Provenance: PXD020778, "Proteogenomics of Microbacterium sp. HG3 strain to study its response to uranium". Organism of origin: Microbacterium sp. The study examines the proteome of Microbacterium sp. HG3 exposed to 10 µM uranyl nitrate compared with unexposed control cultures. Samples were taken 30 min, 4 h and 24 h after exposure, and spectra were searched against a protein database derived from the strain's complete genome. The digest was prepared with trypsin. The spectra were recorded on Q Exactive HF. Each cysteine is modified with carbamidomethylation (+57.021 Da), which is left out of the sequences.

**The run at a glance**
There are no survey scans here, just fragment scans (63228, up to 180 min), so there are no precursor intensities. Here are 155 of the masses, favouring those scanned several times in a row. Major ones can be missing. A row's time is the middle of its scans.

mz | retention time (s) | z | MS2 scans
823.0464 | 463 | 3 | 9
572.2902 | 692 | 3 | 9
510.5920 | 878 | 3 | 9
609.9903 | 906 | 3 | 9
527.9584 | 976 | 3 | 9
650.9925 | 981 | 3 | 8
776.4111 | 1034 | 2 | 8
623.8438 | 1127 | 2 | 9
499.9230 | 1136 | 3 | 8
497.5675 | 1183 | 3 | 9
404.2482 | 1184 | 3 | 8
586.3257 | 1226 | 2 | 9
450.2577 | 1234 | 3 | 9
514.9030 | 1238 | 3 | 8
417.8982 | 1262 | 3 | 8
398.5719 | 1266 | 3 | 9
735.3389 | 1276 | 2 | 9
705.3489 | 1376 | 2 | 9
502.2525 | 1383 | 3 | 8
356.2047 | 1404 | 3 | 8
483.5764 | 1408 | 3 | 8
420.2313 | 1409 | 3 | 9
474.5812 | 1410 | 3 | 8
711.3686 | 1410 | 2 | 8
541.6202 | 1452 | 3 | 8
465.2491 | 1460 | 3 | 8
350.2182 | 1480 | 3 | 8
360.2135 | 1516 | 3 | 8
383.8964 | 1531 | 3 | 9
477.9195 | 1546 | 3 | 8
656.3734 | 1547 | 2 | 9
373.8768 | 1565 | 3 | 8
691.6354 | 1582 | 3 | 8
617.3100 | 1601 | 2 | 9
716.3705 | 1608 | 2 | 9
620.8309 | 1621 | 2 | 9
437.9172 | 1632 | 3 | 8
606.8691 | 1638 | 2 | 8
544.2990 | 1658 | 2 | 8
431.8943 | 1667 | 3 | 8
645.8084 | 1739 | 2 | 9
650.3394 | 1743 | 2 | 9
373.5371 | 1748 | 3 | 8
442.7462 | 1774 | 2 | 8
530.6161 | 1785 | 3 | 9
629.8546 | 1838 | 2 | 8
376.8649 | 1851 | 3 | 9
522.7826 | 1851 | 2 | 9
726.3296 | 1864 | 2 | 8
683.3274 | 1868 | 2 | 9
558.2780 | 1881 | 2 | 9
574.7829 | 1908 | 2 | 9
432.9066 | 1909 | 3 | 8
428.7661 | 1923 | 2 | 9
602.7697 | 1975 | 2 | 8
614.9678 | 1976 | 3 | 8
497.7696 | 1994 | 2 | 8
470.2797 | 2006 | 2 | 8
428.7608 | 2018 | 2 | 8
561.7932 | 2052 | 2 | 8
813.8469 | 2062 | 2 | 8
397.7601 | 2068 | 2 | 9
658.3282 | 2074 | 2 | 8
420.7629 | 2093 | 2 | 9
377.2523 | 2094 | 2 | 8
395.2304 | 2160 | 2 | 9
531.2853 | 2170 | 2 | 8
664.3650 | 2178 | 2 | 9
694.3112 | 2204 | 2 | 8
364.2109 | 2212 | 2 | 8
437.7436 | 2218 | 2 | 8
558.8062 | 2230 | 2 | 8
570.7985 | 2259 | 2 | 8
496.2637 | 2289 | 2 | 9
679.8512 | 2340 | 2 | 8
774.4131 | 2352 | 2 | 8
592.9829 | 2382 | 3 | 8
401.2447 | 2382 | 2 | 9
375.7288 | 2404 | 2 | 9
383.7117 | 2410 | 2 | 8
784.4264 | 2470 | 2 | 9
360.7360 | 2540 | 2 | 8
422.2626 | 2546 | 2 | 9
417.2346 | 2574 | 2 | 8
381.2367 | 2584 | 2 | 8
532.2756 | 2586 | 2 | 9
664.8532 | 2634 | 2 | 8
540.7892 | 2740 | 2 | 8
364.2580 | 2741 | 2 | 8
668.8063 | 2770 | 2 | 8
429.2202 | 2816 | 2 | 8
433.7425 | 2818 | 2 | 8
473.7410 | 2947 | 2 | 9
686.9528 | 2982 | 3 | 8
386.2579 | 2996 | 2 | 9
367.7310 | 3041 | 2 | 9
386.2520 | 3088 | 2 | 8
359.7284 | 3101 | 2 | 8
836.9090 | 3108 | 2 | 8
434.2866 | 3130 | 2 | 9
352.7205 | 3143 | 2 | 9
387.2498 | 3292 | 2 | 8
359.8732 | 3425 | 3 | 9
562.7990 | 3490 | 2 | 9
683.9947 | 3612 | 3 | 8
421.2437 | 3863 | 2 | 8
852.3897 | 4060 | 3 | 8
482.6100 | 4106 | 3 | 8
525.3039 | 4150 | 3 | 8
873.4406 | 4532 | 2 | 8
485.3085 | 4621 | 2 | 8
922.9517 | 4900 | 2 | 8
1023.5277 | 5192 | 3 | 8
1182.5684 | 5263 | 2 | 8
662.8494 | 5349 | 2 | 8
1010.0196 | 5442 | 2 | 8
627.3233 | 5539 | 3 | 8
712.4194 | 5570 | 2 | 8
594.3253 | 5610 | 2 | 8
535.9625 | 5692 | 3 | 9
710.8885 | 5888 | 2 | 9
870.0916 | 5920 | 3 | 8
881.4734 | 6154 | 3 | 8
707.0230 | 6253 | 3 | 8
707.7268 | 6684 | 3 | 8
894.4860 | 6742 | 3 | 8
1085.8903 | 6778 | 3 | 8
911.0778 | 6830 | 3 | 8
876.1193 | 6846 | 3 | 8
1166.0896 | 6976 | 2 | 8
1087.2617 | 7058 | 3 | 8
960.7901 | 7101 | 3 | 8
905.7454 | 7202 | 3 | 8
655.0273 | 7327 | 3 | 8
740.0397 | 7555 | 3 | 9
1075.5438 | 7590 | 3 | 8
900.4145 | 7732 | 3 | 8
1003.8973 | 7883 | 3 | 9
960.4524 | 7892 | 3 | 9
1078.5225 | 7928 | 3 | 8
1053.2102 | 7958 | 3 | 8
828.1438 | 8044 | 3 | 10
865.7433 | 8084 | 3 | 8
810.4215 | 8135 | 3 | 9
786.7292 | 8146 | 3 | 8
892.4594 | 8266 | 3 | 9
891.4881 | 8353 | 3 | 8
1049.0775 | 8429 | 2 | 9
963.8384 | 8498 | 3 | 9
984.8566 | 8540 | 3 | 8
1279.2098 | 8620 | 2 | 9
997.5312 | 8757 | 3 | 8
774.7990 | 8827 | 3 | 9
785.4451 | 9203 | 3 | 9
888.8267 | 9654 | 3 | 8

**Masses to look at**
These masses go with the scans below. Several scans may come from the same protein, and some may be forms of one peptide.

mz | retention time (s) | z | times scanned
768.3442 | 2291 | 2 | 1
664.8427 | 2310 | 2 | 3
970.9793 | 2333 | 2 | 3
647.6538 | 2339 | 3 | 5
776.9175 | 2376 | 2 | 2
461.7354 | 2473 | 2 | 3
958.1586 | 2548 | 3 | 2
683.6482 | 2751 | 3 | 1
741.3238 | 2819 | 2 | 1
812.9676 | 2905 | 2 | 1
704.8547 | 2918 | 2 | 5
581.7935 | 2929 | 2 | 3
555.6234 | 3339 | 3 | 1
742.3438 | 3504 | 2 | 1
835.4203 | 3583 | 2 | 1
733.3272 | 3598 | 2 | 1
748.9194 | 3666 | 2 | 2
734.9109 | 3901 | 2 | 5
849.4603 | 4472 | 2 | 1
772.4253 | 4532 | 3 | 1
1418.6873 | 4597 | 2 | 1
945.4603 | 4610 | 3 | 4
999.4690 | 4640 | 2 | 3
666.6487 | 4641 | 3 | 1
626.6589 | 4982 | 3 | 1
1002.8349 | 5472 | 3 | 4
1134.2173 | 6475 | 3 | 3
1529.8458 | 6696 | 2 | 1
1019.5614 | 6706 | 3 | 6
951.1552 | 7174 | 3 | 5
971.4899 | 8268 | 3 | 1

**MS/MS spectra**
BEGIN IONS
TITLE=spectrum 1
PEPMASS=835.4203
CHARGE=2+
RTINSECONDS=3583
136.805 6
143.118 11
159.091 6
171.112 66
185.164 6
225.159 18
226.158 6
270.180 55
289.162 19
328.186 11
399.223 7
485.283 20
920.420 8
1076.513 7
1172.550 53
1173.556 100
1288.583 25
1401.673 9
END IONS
Annotated peaks: 289.162 is y3 +GGR, 1172.550 is y12, 171.112 is b2 +VA, 270.180 is b3 +V, 143.118 is a2, 328.186 is int(VID), 399.223 is int(AVID)
Best candidate: VAVIDPGVESADLDGGR (prob. 0.90)

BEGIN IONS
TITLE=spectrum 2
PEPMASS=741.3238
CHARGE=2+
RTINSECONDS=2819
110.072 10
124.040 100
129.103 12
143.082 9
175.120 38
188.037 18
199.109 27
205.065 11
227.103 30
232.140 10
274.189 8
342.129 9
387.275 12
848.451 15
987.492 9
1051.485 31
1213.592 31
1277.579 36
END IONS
Annotated peaks: 175.120 is y1 +R, 274.189 is y2 +V, 387.275 is y3 +I, 1051.485 is y9, 1277.579 is y11 +PE, 205.065 is b2 +GM[+15.9949], 987.492 is y9-CH4SO, 1213.592 is y11-CH4SO, 342.129 is int(PED)
Best candidate: GM[+15.9949]PEDEAM[+15.9949]AMIVR (prob. 0.60); alternatively GM[+15.9949]PEDEAMAM[+15.9949]IVR (prob. 0.30)
Protein: Fe-S cluster assembly protein SufB (sufB, A0ACD4BAD8, Microbacterium maritypicum)

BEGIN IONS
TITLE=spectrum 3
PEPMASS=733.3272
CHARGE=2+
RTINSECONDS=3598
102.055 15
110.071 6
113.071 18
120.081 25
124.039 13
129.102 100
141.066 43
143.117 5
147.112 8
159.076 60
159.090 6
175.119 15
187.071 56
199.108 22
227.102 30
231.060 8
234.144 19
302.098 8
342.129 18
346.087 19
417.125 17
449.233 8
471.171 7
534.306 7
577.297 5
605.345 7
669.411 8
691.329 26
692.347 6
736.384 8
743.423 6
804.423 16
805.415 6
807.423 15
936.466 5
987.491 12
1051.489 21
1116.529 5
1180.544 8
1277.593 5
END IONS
Annotated peaks: 175.119 is y1 +R, 534.306 is y4 +M[+15.9949]IV, 605.345 is y5 +A, 736.384 is y6 +M, 807.423 is y7 +A, 936.466 is y8 +E, 1051.489 is y9 +D, 1180.544 is y10 +E, 1277.593 is y11 +P, 743.423 is y7-CH4SO, 987.491 is y9-CH4SO, 102.055 is imm. E
Best candidate: GMPEDEAMAM[+15.9949]IVR (prob. 0.90)
Protein: Fe-S cluster assembly protein SufB (sufB, A0ACD4BAD8, Microbacterium maritypicum)

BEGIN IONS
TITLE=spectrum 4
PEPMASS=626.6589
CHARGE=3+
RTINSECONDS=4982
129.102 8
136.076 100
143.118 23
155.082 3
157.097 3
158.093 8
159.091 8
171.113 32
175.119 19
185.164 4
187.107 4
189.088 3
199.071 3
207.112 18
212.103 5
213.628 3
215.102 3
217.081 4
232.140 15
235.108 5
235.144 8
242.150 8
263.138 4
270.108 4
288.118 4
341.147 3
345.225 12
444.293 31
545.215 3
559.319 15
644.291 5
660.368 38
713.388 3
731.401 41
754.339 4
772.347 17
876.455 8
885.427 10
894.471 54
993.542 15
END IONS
Annotated peaks: 175.119 is y1 +R, 232.140 is y2 +G, 345.225 is y3 +I, 444.293 is y4 +V, 559.319 is y5 +D, 660.368 is y6 +T, 731.401 is y7 +A, 894.471 is y8 +Y, 993.542 is y9 +V, 171.113 is b2 +VA, 242.150 is b3 +A, 644.291 is b7, 772.347 is b9 +AG, 885.427 is b10 +L, 158.093 is y1-NH3, 713.388 is y7-H2O, 876.455 is y8-H2O, 754.339 is b9-H2O, 143.118 is a2, 187.107 is int(DV-CO), 189.088 is int(SE-CO), 199.071 is int(SE-H2O), 207.112 is int(YA-CO), 215.102 is int(DV), 217.081 is int(SE), 235.108 is int(YA), 235.144 is int(VY-CO), 263.138 is int(VY), 270.108 is int(ASE-H2O), 288.118 is int(ASE), 136.076 is imm. Y
Best candidate: VAASEADAGLVYATDVIGR (prob. 0.99)
Protein: Molybdate ABC transporter substrate-binding protein (modA, A0AAD3X0B0, Microbacterium maritypicum)

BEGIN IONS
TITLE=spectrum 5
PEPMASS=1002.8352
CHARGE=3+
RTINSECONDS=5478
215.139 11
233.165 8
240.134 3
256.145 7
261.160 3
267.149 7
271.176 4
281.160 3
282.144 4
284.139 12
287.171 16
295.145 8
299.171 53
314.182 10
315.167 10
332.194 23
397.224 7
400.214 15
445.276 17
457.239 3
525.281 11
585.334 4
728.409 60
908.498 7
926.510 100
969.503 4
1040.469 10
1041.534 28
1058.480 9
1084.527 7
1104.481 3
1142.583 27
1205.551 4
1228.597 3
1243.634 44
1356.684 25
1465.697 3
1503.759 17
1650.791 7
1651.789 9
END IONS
Annotated peaks: 332.194 is y3 +QGK, 445.276 is y4 +L, 728.409 is y6 +PW, 926.510 is y8 +PT, 1041.534 is y9 +D, 1142.583 is y10 +T, 1243.634 is y11 +T, 299.171 is b3 +NAI, 400.214 is b4 +T, 457.239 is b5 +G, 585.334 is b6 +K, 969.503 is b10, 1084.527 is b11 +N[+0.9840], 1228.597 is b13 +GS, 1650.791 is b16 +QFF, 314.182 is y3-H2O, 315.167 is y3-NH3, 908.498 is y8-H2O, 281.160 is b3-H2O, 282.144 is b3-NH3, 271.176 is a3, 215.139 is int(IT), 233.165 is int(FI-CO), 256.145 is int(PW-CO), 261.160 is int(FI), 267.149 is int(FF-CO), 284.139 is int(PW), 287.171 is int(TGK), 295.145 is int(FF), 397.224 is int(PWL), 525.281 is int(PWLQ), 1651.789 is b16 iso1
Best candidate: NAITGKPEGTN[+0.9840]GSQFFITTDPTPWLQGK (prob. 0.98)
Protein: Peptidylprolyl isomerase (NMQ05_00110, A0ACD4B5Z3, Microbacterium maritypicum)

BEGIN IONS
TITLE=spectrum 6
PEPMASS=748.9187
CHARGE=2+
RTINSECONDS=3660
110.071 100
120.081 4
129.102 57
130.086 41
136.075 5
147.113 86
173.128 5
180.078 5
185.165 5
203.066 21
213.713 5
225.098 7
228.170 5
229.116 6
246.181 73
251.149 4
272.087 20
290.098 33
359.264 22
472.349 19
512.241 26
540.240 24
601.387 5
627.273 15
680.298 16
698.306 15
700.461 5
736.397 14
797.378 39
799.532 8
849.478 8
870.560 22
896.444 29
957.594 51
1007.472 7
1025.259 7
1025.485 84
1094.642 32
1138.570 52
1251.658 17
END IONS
Annotated peaks: 147.113 is y1 +K, 246.181 is y2 +V, 359.264 is y3 +I, 472.349 is y4 +I, 601.387 is y5 +E, 700.461 is y6 +V, 799.532 is y7 +V, 870.560 is y8 +A, 957.594 is y9 +S, 1094.642 is y10 +H, 203.066 is b2 +SD, 290.098 is b3 +S, 540.240 is b5 +LH, 627.273 is b6 +S, 698.306 is b7 +A, 797.378 is b8 +V, 896.444 is b9 +V, 1025.485 is b10 +E, 1138.570 is b11 +I, 1251.658 is b12 +I, 129.102 is y1-H2O, 130.086 is y1-NH3, 228.170 is y2-H2O, 272.087 is b3-H2O, 680.298 is b7-H2O, 1007.472 is b10-H2O, 512.241 is a5, 225.098 is int(HS), 229.116 is int(VE), 251.149 is int(LH), 110.071 is imm. H
Best candidate: SDSLHSAVVEIIVK (prob. 0.99)
Protein: Fe-S cluster assembly protein SufB (sufB, A0ACD4BAD8, Microbacterium maritypicum)

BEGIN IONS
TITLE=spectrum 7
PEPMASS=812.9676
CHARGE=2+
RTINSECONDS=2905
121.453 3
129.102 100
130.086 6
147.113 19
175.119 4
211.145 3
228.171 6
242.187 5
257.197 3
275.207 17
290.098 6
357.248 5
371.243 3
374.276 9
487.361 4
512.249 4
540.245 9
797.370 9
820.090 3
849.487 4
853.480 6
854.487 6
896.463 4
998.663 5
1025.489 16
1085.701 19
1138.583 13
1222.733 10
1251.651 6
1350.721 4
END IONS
Compared with scan 6, this peptide measures about 128.10 Da heavier. The peaks in common include that scan's b3, b5, b8, b9, b10, b11, b12 and y1. Moved by the same mass: that scan's y2 to 374.276 (y3 here), y3 to 487.361 (y4 here), y8 to 998.663 (y9 here), y9 to 1085.701 (y10 here), y10 to 1222.733 (y11 here).
Annotated peaks: 147.113 is y1 +K, 275.207 is y2 +K, 374.276 is y3 +V, 487.361 is y4 +I, 998.663 is y9, 1085.701 is y10 +S, 1222.733 is y11 +H, 290.098 is b3 +SDS, 540.245 is b5 +LH, 797.370 is b8 +SAV, 896.463 is b9 +V, 1025.489 is b10 +E, 1138.583 is b11 +I, 1251.651 is b12 +I, 1350.721 is b13 +V, 129.102 is y1-H2O, 130.086 is y1-NH3, 257.197 is y2-H2O, 357.248 is y3-NH3, 512.249 is a5, 228.171 is int(VK)
Best candidate: SDSLHSAVVEIIVKK (prob. 0.99)
Protein: Fe-S cluster assembly protein SufB (sufB, A0ACD4BAD8, Microbacterium maritypicum)

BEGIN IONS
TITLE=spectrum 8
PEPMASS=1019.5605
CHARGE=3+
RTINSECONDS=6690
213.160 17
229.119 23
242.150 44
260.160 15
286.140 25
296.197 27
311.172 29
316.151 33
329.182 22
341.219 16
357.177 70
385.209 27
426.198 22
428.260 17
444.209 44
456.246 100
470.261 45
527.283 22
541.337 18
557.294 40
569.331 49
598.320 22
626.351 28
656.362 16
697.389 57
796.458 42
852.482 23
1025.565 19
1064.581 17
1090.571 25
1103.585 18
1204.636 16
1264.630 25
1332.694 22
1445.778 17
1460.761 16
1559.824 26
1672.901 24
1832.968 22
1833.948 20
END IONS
Annotated peaks: 260.160 is y3 +VAA, 385.209 is b4, 456.246 is b5 +A, 569.331 is b6 +I, 626.351 is b7 +G, 697.389 is b8 +A, 796.458 is b9 +V, 1025.565 is b11 +QT, 1832.968 is b19, 1064.581 is b22²⁺ +PVV, 242.150 is y3-H2O, 470.261 is y5-H2O, 541.337 is a6, 286.140 is int(VDA), 296.197 is int(PVV), 311.172 is int(VQT-H2O), 316.151 is int(SID), 329.182 is int(VQT), 341.219 is int(VLQ), 357.177 is int(DAIG), 444.209 is int(QSID)
Best candidate: AVVDAIGAVQTGPGDRPVEPVVLQSIDIVAA (prob. 0.90)
Protein: Peptidylprolyl isomerase (NMQ05_00110, A0ACD4B5Z3, Microbacterium maritypicum)

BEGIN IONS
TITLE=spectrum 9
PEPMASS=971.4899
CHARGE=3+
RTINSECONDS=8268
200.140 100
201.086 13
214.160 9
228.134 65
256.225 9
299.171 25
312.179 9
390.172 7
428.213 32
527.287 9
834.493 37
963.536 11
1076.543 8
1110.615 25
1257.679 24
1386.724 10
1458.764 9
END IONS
Annotated peaks: 312.179 is y2 +HR, 834.493 is y7, 963.536 is y8 +E, 1110.615 is y9 +F, 1257.679 is y10 +F, 1386.724 is y11 +E, 228.134 is b2 +NI, 299.171 is b3 +A, 428.213 is b4 +E, 527.287 is b5 +V, 200.140 is a2, 201.086 is int(AE), 390.172 is int(LEM[+15.9949])
Best candidate: NIAEVLEM[+15.9949]PIEEAAEFFEPIQAIHR (prob. 0.90)

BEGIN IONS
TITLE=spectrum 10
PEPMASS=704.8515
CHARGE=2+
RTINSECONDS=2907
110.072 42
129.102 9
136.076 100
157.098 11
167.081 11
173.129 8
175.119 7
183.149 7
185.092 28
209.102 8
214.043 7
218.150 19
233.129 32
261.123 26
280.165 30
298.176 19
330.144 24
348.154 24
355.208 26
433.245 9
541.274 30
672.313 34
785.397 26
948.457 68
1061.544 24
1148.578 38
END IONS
Annotated peaks: 218.150 is y2 +AK, 355.208 is y3 +H, 541.274 is y5 +GE, 672.313 is y6 +M, 785.397 is y7 +L, 948.457 is y8 +Y, 1061.544 is y9 +I, 1148.578 is y10 +S, 261.123 is b2 +YP, 348.154 is b3 +S, 129.102 is y1-H2O, 330.144 is b3-H2O, 233.129 is a2, 157.098 is int(PS-CO), 167.081 is int(PS-H2O), 185.092 is int(PS), 209.102 is int(HA), 280.165 is int(PSI-H2O), 298.176 is int(PSI), 110.072 is imm. H, 136.076 is imm. Y
Best candidate: YPSIYLMGEHAK (prob. 0.99)
Protein: Fe-S cluster assembly protein SufB (sufB, A0ACD4BAD8, Microbacterium maritypicum)

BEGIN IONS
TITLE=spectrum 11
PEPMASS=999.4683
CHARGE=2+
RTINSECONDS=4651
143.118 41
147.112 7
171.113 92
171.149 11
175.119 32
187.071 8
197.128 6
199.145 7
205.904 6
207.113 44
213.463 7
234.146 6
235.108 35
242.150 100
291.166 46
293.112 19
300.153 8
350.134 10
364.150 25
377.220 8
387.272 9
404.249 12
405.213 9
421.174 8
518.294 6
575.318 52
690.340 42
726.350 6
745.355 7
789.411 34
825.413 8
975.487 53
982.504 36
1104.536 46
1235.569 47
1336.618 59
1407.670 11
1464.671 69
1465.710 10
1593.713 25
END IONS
Annotated peaks: 147.112 is y1 +K, 234.146 is y2 +S, 291.166 is y3 +G, 404.249 is y4 +I, 518.294 is y5 +N, 575.318 is y6 +G, 690.340 is y7 +D, 789.411 is y8 +V, 975.487 is y9 +W, 1104.536 is y10 +E, 1235.569 is y11 +M, 1336.618 is y12 +T, 1407.670 is y13 +A, 1464.671 is y14 +G, 1593.713 is y15 +E, 171.113 is b2 +AV, 242.150 is b3 +A, 405.213 is b4 +Y, 745.355 is b8-H2O, 143.118 is a2, 377.220 is a4, 187.071 is int(EG), 207.113 is int(AY-CO), 235.108 is int(AY), 293.112 is int(YE), 350.134 is int(YEG), 364.150 is int(AYE), 421.174 is int(AYEG)
Best candidate: AVAYEGATMEWVDGNIGSK (prob. 0.99)
Protein: Fe-S cluster assembly protein SufB (sufB, A0ACD4BAD8, Microbacterium maritypicum)

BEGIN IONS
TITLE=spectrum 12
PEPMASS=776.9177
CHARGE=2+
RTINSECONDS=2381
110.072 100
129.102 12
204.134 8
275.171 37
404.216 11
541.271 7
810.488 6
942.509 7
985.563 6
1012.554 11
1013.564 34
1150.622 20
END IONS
Annotated peaks: 204.134 is y2 +GK, 275.171 is y3 +A, 404.216 is y4 +E, 541.271 is y5 +H, 810.488 is b7, 1012.554 is b9 +MA, 129.102 is y1-H2O, 110.072 is imm. H
Best candidate: RGQLIEIMAHEAGK (prob. 0.90)

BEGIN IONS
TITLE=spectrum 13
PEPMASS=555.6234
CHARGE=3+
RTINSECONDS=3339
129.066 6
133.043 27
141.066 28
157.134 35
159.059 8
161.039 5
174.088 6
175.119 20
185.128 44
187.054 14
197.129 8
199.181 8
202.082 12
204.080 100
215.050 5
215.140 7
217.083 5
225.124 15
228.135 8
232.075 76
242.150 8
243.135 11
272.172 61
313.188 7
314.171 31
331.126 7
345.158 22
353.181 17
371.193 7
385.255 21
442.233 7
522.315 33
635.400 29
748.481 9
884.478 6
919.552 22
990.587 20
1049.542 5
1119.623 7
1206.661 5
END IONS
Annotated peaks: 175.119 is y1 +R, 272.172 is y2 +P, 385.255 is y3 +I, 522.315 is y4 +H, 635.400 is y5 +L, 748.481 is y6 +I, 919.552 is y8 +GN, 990.587 is y9 +A, 1119.623 is y10 +E, 1206.661 is y11 +S, 232.075 is b2 +CA, 345.158 is b3 +I, 133.043 is a1, 204.080 is a2, 129.066 is int(AG), 157.134 is int(AI-CO), 174.088 is int(NS-CO), 185.128 is int(AI), 202.082 is int(NS), 217.083 is int(SE), 228.135 is int(IN), 331.126 is int(NSE)
Best candidate: CAINSEAGNILHIPR (prob. 0.99)
Protein: 3-hydroxybenzoate 4-monooxygenase (F6W70_14600, A0AAD3ZYF2, Microbacterium maritypicum)

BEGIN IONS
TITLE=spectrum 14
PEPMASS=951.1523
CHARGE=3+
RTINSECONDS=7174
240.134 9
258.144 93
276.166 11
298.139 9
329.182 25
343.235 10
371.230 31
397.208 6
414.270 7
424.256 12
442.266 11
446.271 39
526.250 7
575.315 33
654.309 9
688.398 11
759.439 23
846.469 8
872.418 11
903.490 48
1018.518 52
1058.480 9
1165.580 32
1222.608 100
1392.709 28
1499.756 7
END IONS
Annotated peaks: none made
Best candidate: no confident match

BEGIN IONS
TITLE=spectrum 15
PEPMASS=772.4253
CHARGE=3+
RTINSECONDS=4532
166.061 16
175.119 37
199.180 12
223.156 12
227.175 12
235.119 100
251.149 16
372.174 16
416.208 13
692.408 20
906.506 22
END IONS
Annotated peaks: 175.119 is y1 +R, 692.408 is y6, 906.506 is y8 +DV, 235.119 is b2 +PH, 372.174 is b3 +H, 199.180 is int(LL-CO), 223.156 is int(HL-CO), 227.175 is int(LL), 251.149 is int(HL)
Best candidate: PHHLLLADPDTAKDVLTFVGR (prob. 0.90)

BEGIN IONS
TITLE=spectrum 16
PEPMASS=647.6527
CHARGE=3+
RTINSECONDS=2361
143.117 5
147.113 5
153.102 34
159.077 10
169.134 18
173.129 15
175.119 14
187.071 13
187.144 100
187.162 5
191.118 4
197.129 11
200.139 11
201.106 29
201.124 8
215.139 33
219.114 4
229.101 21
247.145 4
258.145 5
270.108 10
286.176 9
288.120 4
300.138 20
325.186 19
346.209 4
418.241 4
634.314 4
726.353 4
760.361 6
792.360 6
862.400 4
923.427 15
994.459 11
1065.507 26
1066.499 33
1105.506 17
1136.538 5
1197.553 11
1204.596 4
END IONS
Annotated peaks: 147.113 is y1 +K, 346.209 is y4 +AGA, 726.353 is y7 +HQD, 1065.507 is y11, 1136.538 is y12 +A, 187.071 is b2 +GE, 288.120 is b3 +T, 862.400 is b18²⁺, 200.139 is y2-H2O, 201.124 is y2-NH3, 258.145 is y3-NH3, 270.108 is b3-H2O, 159.077 is a2
Best candidate: GETLSVAFAGPGQHQDAGAK (prob. 0.90)
Protein: Fe-S cluster assembly protein SufB (sufB, A0ACD4BAD8, Microbacterium maritypicum)

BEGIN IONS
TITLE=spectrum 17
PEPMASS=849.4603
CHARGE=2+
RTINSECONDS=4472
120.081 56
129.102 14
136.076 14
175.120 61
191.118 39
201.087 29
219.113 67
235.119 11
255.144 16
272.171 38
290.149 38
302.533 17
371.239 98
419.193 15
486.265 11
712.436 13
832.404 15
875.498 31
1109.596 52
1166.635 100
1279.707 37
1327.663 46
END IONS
Annotated peaks: 175.120 is y1 +R, 272.171 is y2 +P, 371.239 is y3 +V, 486.265 is y4 +D, 712.436 is y6 +LL, 875.498 is y7 +Y, 1109.596 is y9 +PH, 1166.635 is y10 +G, 1279.707 is y11 +L, 219.113 is b2 +AF, 290.149 is b3 +A, 419.193 is b4 +E, 1327.663 is b12, 255.144 is y2-NH3, 191.118 is a2, 201.087 is int(AE), 235.119 is int(PH), 120.081 is imm. F, 136.076 is imm. Y
Best candidate: AFAELGPHYLLDVPR (prob. 0.90)

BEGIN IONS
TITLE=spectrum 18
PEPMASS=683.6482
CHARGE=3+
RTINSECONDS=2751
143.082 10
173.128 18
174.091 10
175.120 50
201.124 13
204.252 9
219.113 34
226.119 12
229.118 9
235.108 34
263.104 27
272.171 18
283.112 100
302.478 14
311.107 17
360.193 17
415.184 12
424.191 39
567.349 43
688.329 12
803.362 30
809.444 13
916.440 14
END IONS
Annotated peaks: 175.120 is y1 +R, 567.349 is y4 +HRV, 311.107 is b2 +M[+15.9949]Y, 424.191 is b3 +I, 360.193 is b3-CH4SO, 283.112 is a2, 201.124 is int(ID-CO), 229.118 is int(ID), 415.184 is int(DLGE)
Best candidate: M[+15.9949]YIDLGEVAEDDDHRVR (prob. 0.90)
Protein: a variant or close relative of 3-hydroxybenzoate 4-monooxygenase (F6W70_14600, A0AAD3ZYF2, Microbacterium maritypicum)

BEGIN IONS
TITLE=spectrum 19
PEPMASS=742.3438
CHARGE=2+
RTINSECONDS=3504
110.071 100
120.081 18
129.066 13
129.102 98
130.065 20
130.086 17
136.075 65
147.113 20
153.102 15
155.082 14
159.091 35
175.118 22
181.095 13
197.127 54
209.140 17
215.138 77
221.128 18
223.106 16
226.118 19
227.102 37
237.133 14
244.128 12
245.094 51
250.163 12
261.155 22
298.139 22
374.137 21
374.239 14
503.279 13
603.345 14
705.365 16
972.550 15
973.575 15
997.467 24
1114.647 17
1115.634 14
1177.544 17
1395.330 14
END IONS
Annotated peaks: 147.113 is y1 +K, 261.155 is y2 +N, 374.239 is y3 +L, 503.279 is y4 +E, 705.365 is y6 +AM, 997.467 is y8 +EY, 129.102 is y1-H2O, 130.086 is y1-NH3, 244.128 is y2-NH3, 215.138 is a2, 374.137 is int(PM[+15.9949]E), 136.075 is imm. Y
Best candidate: ELPM[+15.9949]EYAMELNK (prob. 0.99)
Protein: Fe-S cluster assembly protein SufB (sufB, A0ACD4BAD8, Microbacterium maritypicum)

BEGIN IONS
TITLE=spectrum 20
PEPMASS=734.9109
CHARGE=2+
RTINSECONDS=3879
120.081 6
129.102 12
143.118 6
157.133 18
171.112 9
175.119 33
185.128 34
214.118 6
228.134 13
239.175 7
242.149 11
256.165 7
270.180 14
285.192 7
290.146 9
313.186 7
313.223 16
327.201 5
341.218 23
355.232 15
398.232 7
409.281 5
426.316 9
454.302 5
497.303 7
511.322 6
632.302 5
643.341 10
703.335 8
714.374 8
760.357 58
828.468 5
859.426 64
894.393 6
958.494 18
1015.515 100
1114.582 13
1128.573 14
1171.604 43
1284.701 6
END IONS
Annotated peaks: 175.119 is y1 +R, 290.146 is y2 +D, 632.302 is y5 +NVE, 703.335 is y6 +A, 760.357 is y7 +G, 859.426 is y8 +V, 958.494 is y9 +V, 1015.515 is y10 +G, 1114.582 is y11 +V, 1171.604 is y12 +G, 185.128 is b2 +LA, 355.232 is b4 +IG, 454.302 is b5 +V, 511.322 is b6 +G, 157.133 is a2, 143.118 is int(IG-CO), 171.112 is int(IG), 214.118 is int(NV), 228.134 is int(VGA), 242.149 is int(AIG), 256.165 is int(VGV), 270.180 is int(IGV), 313.186 is int(GVGV), 327.201 is int(IGVG), 341.218 is int(AIGV)
Best candidate: LAIGVGVVGANVEDR (prob. 0.99)

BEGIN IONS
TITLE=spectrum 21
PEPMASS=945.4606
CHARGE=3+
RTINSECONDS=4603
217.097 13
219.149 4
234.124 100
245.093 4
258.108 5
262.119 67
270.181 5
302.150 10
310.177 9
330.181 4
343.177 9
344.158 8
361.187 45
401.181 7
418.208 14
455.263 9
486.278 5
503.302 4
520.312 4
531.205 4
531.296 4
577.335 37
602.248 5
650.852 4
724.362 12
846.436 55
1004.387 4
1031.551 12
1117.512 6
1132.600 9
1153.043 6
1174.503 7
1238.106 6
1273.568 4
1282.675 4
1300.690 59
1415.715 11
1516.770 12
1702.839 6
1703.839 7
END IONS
Annotated peaks: 310.177 is y2 +YK, 520.312 is y4 +PL, 577.335 is y5 +G, 846.436 is y8 +PGD, 1031.551 is y10 +GK, 1132.600 is y11 +T, 1300.690 is y13 +PA, 650.852 is y13²⁺, 1415.715 is y14 +D, 1516.770 is y15 +T, 1702.839 is y16 +W, 262.119 is b2 +NF, 361.187 is b3 +V, 418.208 is b4 +G, 531.296 is b5 +L, 1282.675 is y13-H2O, 245.093 is b2-NH3, 343.177 is b3-H2O, 344.158 is b3-NH3, 401.181 is b4-NH3, 234.124 is a2, 258.108 is int(QE), 270.181 is int(VGL), 455.263 is int(PATGK), 1703.839 is y16 iso1
Best candidate: NFVGLADGTQEWTDPATGKPGDGPLYK (prob. 0.99)
Protein: Peptidylprolyl isomerase (NMQ05_00110, A0ACD4B5Z3, Microbacterium maritypicum)

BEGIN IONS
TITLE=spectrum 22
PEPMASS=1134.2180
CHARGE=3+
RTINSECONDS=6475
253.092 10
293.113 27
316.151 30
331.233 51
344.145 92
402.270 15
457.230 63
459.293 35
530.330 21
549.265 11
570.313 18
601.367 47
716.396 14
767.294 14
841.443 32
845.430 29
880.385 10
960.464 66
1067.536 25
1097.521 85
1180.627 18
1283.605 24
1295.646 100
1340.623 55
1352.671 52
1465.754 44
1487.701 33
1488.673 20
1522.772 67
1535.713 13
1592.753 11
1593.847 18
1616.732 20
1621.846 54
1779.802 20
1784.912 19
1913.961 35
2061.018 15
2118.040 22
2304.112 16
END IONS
Annotated peaks: 331.233 is y3 +IAK, 402.270 is y4 +A, 459.293 is y5 +G, 530.330 is y6 +A, 601.367 is y7 +A, 716.396 is y8 +D, 845.430 is y9 +E, 960.464 is y10 +D, 1097.521 is y11 +H, 549.265 is y11²⁺, 1283.605 is y12 +W, 1340.623 is y13 +G, 1487.701 is y14 +F, 1616.732 is y15 +E, 1779.802 is y16 +Y, 344.145 is b3 +[+42.0106]-SDV, 457.230 is b4 +L, 570.313 is b5 +I, 841.443 is b7 +DR, 1067.536 is b9 +PE, 1180.627 is b10 +L, 1295.646 is b11 +D, 1352.671 is b12 +G, 1465.754 is b13 +L, 1522.772 is b14 +G, 1621.846 is b15 +V, 1784.912 is b16 +Y, 1913.961 is b17 +E, 2061.018 is b18 +F, 2118.040 is b19 +G, 2304.112 is b20 +W, 1535.713 is b28²⁺, 316.151 is a3, 1593.847 is a15, 253.092 is int(HD), 293.113 is int(YE)
Best candidate: [+42.0106]-SDVLIDRPELDGLGVYEFGWHDEDAAGAIAK (prob. 0.99)
Protein: Fe-S cluster assembly protein SufB (sufB, A0ACD4BAD8, Microbacterium maritypicum)

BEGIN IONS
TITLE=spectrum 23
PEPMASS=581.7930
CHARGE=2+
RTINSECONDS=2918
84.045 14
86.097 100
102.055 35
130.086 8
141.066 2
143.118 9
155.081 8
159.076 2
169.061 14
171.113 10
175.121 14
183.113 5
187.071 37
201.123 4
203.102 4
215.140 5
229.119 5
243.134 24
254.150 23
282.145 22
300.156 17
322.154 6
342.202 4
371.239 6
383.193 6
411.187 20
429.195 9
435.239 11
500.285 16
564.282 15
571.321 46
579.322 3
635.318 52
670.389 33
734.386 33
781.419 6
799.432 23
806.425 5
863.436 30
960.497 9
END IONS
Annotated peaks: 175.121 is y1 +R, 322.154 is y2 +M[+15.9949], 435.239 is y3 +L, 564.282 is y4 +E, 635.318 is y5 +A, 734.386 is y6 +V, 863.436 is y7 +E, 187.071 is b2 +EG, 300.156 is b3 +L, 429.195 is b4 +E, 371.239 is y3-CH4SO, 500.285 is y4-CH4SO, 571.321 is y5-CH4SO, 670.389 is y6-CH4SO, 799.432 is y7-CH4SO, 169.061 is b2-H2O, 282.145 is b3-H2O, 411.187 is b4-H2O, 102.055 is a1, 159.076 is a2, 143.118 is int(GL-CO), 171.113 is int(GL), 201.123 is int(EV-CO), 215.140 is int(LE-CO), 229.119 is int(EV), 243.134 is int(LE), 342.202 is int(LEV), 84.045 is imm. E-H2O, 86.097 is imm. L/I
Best candidate: EGLEVAELM[+15.9949]R (prob. 0.99)

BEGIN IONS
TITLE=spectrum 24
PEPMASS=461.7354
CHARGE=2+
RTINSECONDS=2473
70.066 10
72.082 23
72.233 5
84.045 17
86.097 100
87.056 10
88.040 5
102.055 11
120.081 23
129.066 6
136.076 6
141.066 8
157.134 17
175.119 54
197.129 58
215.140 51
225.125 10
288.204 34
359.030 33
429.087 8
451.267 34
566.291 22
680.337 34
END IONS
Annotated peaks: 175.119 is y1 +R, 288.204 is y2 +L, 451.267 is y3 +Y, 566.291 is y4 +D, 680.337 is y5 +N, 225.125 is b2-H2O, 102.055 is a1, 215.140 is a2, 84.045 is imm. E-H2O, 86.097 is imm. L/I, 87.056 is imm. N, 88.040 is imm. D, 136.076 is imm. Y
Best candidate: ELNDYLR (prob. 0.99)

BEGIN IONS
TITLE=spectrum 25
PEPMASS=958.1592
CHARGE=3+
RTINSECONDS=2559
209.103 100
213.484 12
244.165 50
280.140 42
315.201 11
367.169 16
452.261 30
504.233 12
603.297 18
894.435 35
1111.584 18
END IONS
Annotated peaks: 244.165 is y2 +PK, 315.201 is y3 +A, 452.261 is y4 +H, 1111.584 is y10, 209.103 is b2 +AH, 280.140 is b3 +A, 367.169 is b4 +S, 504.233 is b5 +H, 603.297 is b6 +V
Best candidate: AHASHVATLHTNHGDIVINLFGDHAPK (prob. 0.90)
Protein: Peptidylprolyl isomerase (NMQ05_00110, A0ACD4B5Z3, Microbacterium maritypicum)

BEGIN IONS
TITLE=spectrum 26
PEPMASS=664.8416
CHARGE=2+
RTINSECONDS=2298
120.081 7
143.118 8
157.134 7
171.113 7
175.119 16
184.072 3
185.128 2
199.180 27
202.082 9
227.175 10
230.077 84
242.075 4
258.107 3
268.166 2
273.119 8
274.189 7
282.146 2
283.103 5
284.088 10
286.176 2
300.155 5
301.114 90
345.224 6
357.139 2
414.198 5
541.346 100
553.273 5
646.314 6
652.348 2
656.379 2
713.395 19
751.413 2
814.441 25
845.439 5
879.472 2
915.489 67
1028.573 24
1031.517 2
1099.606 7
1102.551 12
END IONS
Annotated peaks: 175.119 is y1 +R, 274.189 is y2 +V, 345.224 is y3 +A, 541.346 is y5 +PV, 656.379 is y6 +D, 713.395 is y7 +G, 814.441 is y8 +T, 915.489 is y9 +T, 1028.573 is y10 +L, 1099.606 is y11 +A, 230.077 is b2 +ND, 301.114 is b3 +A, 414.198 is b4 +L, 283.103 is b3-H2O, 284.088 is b3-NH3, 202.082 is a2, 273.119 is a3, 143.118 is int(VA-CO), 157.134 is int(AL-CO), 171.113 is int(VA), 185.128 is int(AL), 268.166 is int(PVA), 286.176 is int(ALT), 300.155 is int(DAL)
Best candidate: NDALTTGDPVAVR (prob. 0.99)

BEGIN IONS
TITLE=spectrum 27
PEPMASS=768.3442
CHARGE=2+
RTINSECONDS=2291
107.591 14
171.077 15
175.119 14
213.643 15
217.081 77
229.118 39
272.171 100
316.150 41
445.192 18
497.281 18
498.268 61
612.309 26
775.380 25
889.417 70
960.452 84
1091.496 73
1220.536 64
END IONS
Annotated peaks: 175.119 is y1 +R, 272.171 is y2 +P, 498.268 is y4 +PQ[+0.9840], 612.309 is y5 +N, 889.417 is y7 +NY, 960.452 is y8 +A, 1091.496 is y9 +M, 1220.536 is y10 +E, 217.081 is b2 +TD, 316.150 is b3 +V, 445.192 is b4 +E, 229.118 is int(VE)
Best candidate: TDVEMANYNPQ[+0.9840]PR (prob. 0.80); alternatively TDVEMANYN[+0.9840]PQPR (prob. 0.20)

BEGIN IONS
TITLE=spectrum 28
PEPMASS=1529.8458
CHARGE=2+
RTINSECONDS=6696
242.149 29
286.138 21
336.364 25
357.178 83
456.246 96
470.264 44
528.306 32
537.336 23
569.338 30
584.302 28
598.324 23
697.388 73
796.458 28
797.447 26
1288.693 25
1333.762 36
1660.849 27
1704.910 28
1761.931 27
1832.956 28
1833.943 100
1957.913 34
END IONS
Annotated peaks: 456.246 is b5, 697.388 is b8 +IGA, 796.458 is b9 +V, 1832.956 is b19, 242.149 is y3-H2O, 470.264 is y5-H2O, 286.138 is int(VDA), 357.178 is int(DAIG)
Best candidate: AVVDAIGAVQTGPGDRPVEPVVLQSIDIVAA selected as M+2 (prob. 0.50); alternatively AVVDAIGAVQ[+0.9840]TGPGDRPVEPVVLQSIDIVAA selected as M+1 (prob. 0.10)
Protein: Peptidylprolyl isomerase (NMQ05_00110, A0ACD4B5Z3, Microbacterium maritypicum), if the peptide is right

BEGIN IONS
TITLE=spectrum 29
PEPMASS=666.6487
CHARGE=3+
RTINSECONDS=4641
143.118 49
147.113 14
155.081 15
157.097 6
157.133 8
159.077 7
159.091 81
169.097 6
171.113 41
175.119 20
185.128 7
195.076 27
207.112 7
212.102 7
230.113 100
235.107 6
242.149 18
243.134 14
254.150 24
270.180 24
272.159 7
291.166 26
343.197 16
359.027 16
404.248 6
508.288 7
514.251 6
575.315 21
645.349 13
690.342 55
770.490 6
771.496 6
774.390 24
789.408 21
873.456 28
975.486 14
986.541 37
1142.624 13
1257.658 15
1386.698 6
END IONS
Same neutral mass as scan 11, in a different charge state and at about the same time. Recurring here: scan 11's b3, y1, y3, y4, y6, y7, y8 and y9.
Annotated peaks: 147.113 is y1 +K, 291.166 is y3 +GS, 404.248 is y4 +I, 575.315 is y6 +GN, 690.342 is y7 +D, 789.408 is y8 +V, 975.486 is y9 +W, 171.113 is b2 +AV, 242.149 is b3 +A, 143.118 is a2, 207.112 is int(AY-CO), 235.107 is int(AY), 159.091 is imm. W
Best candidate: AVAYEGATMEWVDGNIGSK (prob. 0.99)
Protein: Fe-S cluster assembly protein SufB (sufB, A0ACD4BAD8, Microbacterium maritypicum)
Probable second peptide in the scan: TQIGVLEDGVLVEHYVAR, charge 3, m/z 666.69; its peaks: 175.119 is y1, 230.113 is b2, 343.197 is b3, 508.288 is y4, 645.349 is y5, 774.390 is y6, 873.456 is y7, 986.541 is y8, 1142.624 is y10, 1257.658 is y11, 1386.698 is y12

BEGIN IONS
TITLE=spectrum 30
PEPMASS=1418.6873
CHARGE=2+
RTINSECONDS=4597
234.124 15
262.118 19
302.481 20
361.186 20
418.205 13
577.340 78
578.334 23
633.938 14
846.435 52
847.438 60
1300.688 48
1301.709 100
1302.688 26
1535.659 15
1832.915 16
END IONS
Annotated peaks: 846.435 is y8, 1300.688 is y13, 262.118 is b2 +NF, 361.186 is b3 +V, 418.205 is b4 +G, 234.124 is a2, 847.438 is y8 iso1
Best candidate: NFVGLADGTQEWTDPATGKPGDGPLYK selected as M+2 (prob. 0.55)
Protein: Peptidylprolyl isomerase (NMQ05_00110, A0ACD4B5Z3, Microbacterium maritypicum), if the peptide is right

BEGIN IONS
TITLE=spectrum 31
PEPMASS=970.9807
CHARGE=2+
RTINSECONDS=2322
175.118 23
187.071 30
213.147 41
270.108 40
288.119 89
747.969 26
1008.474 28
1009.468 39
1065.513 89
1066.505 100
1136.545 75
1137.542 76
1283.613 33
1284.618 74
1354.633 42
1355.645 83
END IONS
The same neutral mass as scan 16, in a different charge state. Recurring here: scan 16's b2, b3, y11 and y12.
Annotated peaks: 1065.513 is y11, 1136.545 is y12 +A, 1283.613 is y13 +F, 187.071 is b2 +GE, 288.119 is b3 +T, 270.108 is b3-H2O, 1137.542 is y12 iso1
Best candidate: GETLSVAFAGPGQHQDAGAK (prob. 0.90)
Protein: Fe-S cluster assembly protein SufB (sufB, A0ACD4BAD8, Microbacterium maritypicum)

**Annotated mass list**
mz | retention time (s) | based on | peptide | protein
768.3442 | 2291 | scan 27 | TDVEMANYNPQ[+0.9840]PR (site uncertain) | -
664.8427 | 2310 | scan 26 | NDALTTGDPVAVR | -
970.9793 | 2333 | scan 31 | GETLSVAFAGPGQHQDAGAK | sufB
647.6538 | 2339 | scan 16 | GETLSVAFAGPGQHQDAGAK | sufB
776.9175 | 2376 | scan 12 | RGQLIEIMAHEAGK | -
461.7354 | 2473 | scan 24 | ELNDYLR | -
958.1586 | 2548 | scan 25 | AHASHVATLHTNHGDIVINLFGDHAPK | Peptidylprolyl isomerase (A0ACD4B5Z3)
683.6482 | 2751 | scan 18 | M[+15.9949]YIDLGEVAEDDDHRVR | a variant or close relative of 3-hydroxybenzoate 4-monooxygenase (A0AAD3ZYF2)
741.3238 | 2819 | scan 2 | GM[+15.9949]PEDEAM[+15.9949]AMIVR (site uncertain) | sufB
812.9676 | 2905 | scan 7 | SDSLHSAVVEIIVKK | sufB
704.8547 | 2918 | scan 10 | YPSIYLMGEHAK | sufB
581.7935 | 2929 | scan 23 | EGLEVAELM[+15.9949]R | -
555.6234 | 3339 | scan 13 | CAINSEAGNILHIPR | 3-hydroxybenzoate 4-monooxygenase (A0AAD3ZYF2)
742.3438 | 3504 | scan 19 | ELPM[+15.9949]EYAMELNK | sufB
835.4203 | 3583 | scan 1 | VAVIDPGVESADLDGGR | -
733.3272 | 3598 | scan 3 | GMPEDEAMAM[+15.9949]IVR | sufB
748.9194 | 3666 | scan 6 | SDSLHSAVVEIIVK | sufB
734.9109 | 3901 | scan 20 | LAIGVGVVGANVEDR | -
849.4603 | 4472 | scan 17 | AFAELGPHYLLDVPR | -
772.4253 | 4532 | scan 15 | PHHLLLADPDTAKDVLTFVGR | -
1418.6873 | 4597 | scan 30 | NFVGLADGTQEWTDPATGKPGDGPLYK selected as M+2 (uncertain) | Peptidylprolyl isomerase (A0ACD4B5Z3), if the peptide is right
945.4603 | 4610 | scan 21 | NFVGLADGTQEWTDPATGKPGDGPLYK | Peptidylprolyl isomerase (A0ACD4B5Z3)
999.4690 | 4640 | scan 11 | AVAYEGATMEWVDGNIGSK | sufB
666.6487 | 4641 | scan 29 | AVAYEGATMEWVDGNIGSK | sufB
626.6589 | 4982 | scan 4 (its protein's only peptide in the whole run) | VAASEADAGLVYATDVIGR | modA (rests on one peptide)
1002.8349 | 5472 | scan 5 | NAITGKPEGTN[+0.9840]GSQFFITTDPTPWLQGK | Peptidylprolyl isomerase (A0ACD4B5Z3)
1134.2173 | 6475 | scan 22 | [+42.0106]-SDVLIDRPELDGLGVYEFGWHDEDAAGAIAK | sufB
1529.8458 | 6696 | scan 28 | AVVDAIGAVQTGPGDRPVEPVVLQSIDIVAA selected as M+2 (uncertain) | Peptidylprolyl isomerase (A0ACD4B5Z3), if the peptide is right
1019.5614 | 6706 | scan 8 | AVVDAIGAVQTGPGDRPVEPVVLQSIDIVAA | Peptidylprolyl isomerase (A0ACD4B5Z3)
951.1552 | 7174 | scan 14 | unknown | -
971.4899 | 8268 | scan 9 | NIAEVLEM[+15.9949]PIEEAAEFFEPIQAIHR | -

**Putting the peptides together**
- Scans 2, 3, 6, 7, 10, 11, 16, 19, 22, 29 and 31: 8 peptides of Fe-S cluster assembly protein SufB (sufB, A0ACD4BAD8, Microbacterium maritypicum). These scans cover residues 2-32, 245-259, 283-301, 306-337, 429-441 and 450-461 of its 472 residues.
- Scans 5, 8, 21 and 25: 4 peptides of Peptidylprolyl isomerase (NMQ05_00110, A0ACD4B5Z3, Microbacterium maritypicum). These scans cover residues 2-28, 32-58, 114-141 and 155-185 of its 185 residues. Scans 28 and 30 may belong here too.
- Scans 13 and 18: 2 peptides of 3-hydroxybenzoate 4-monooxygenase (F6W70_14600, A0AAD3ZYF2, Microbacterium maritypicum) or of its close relatives.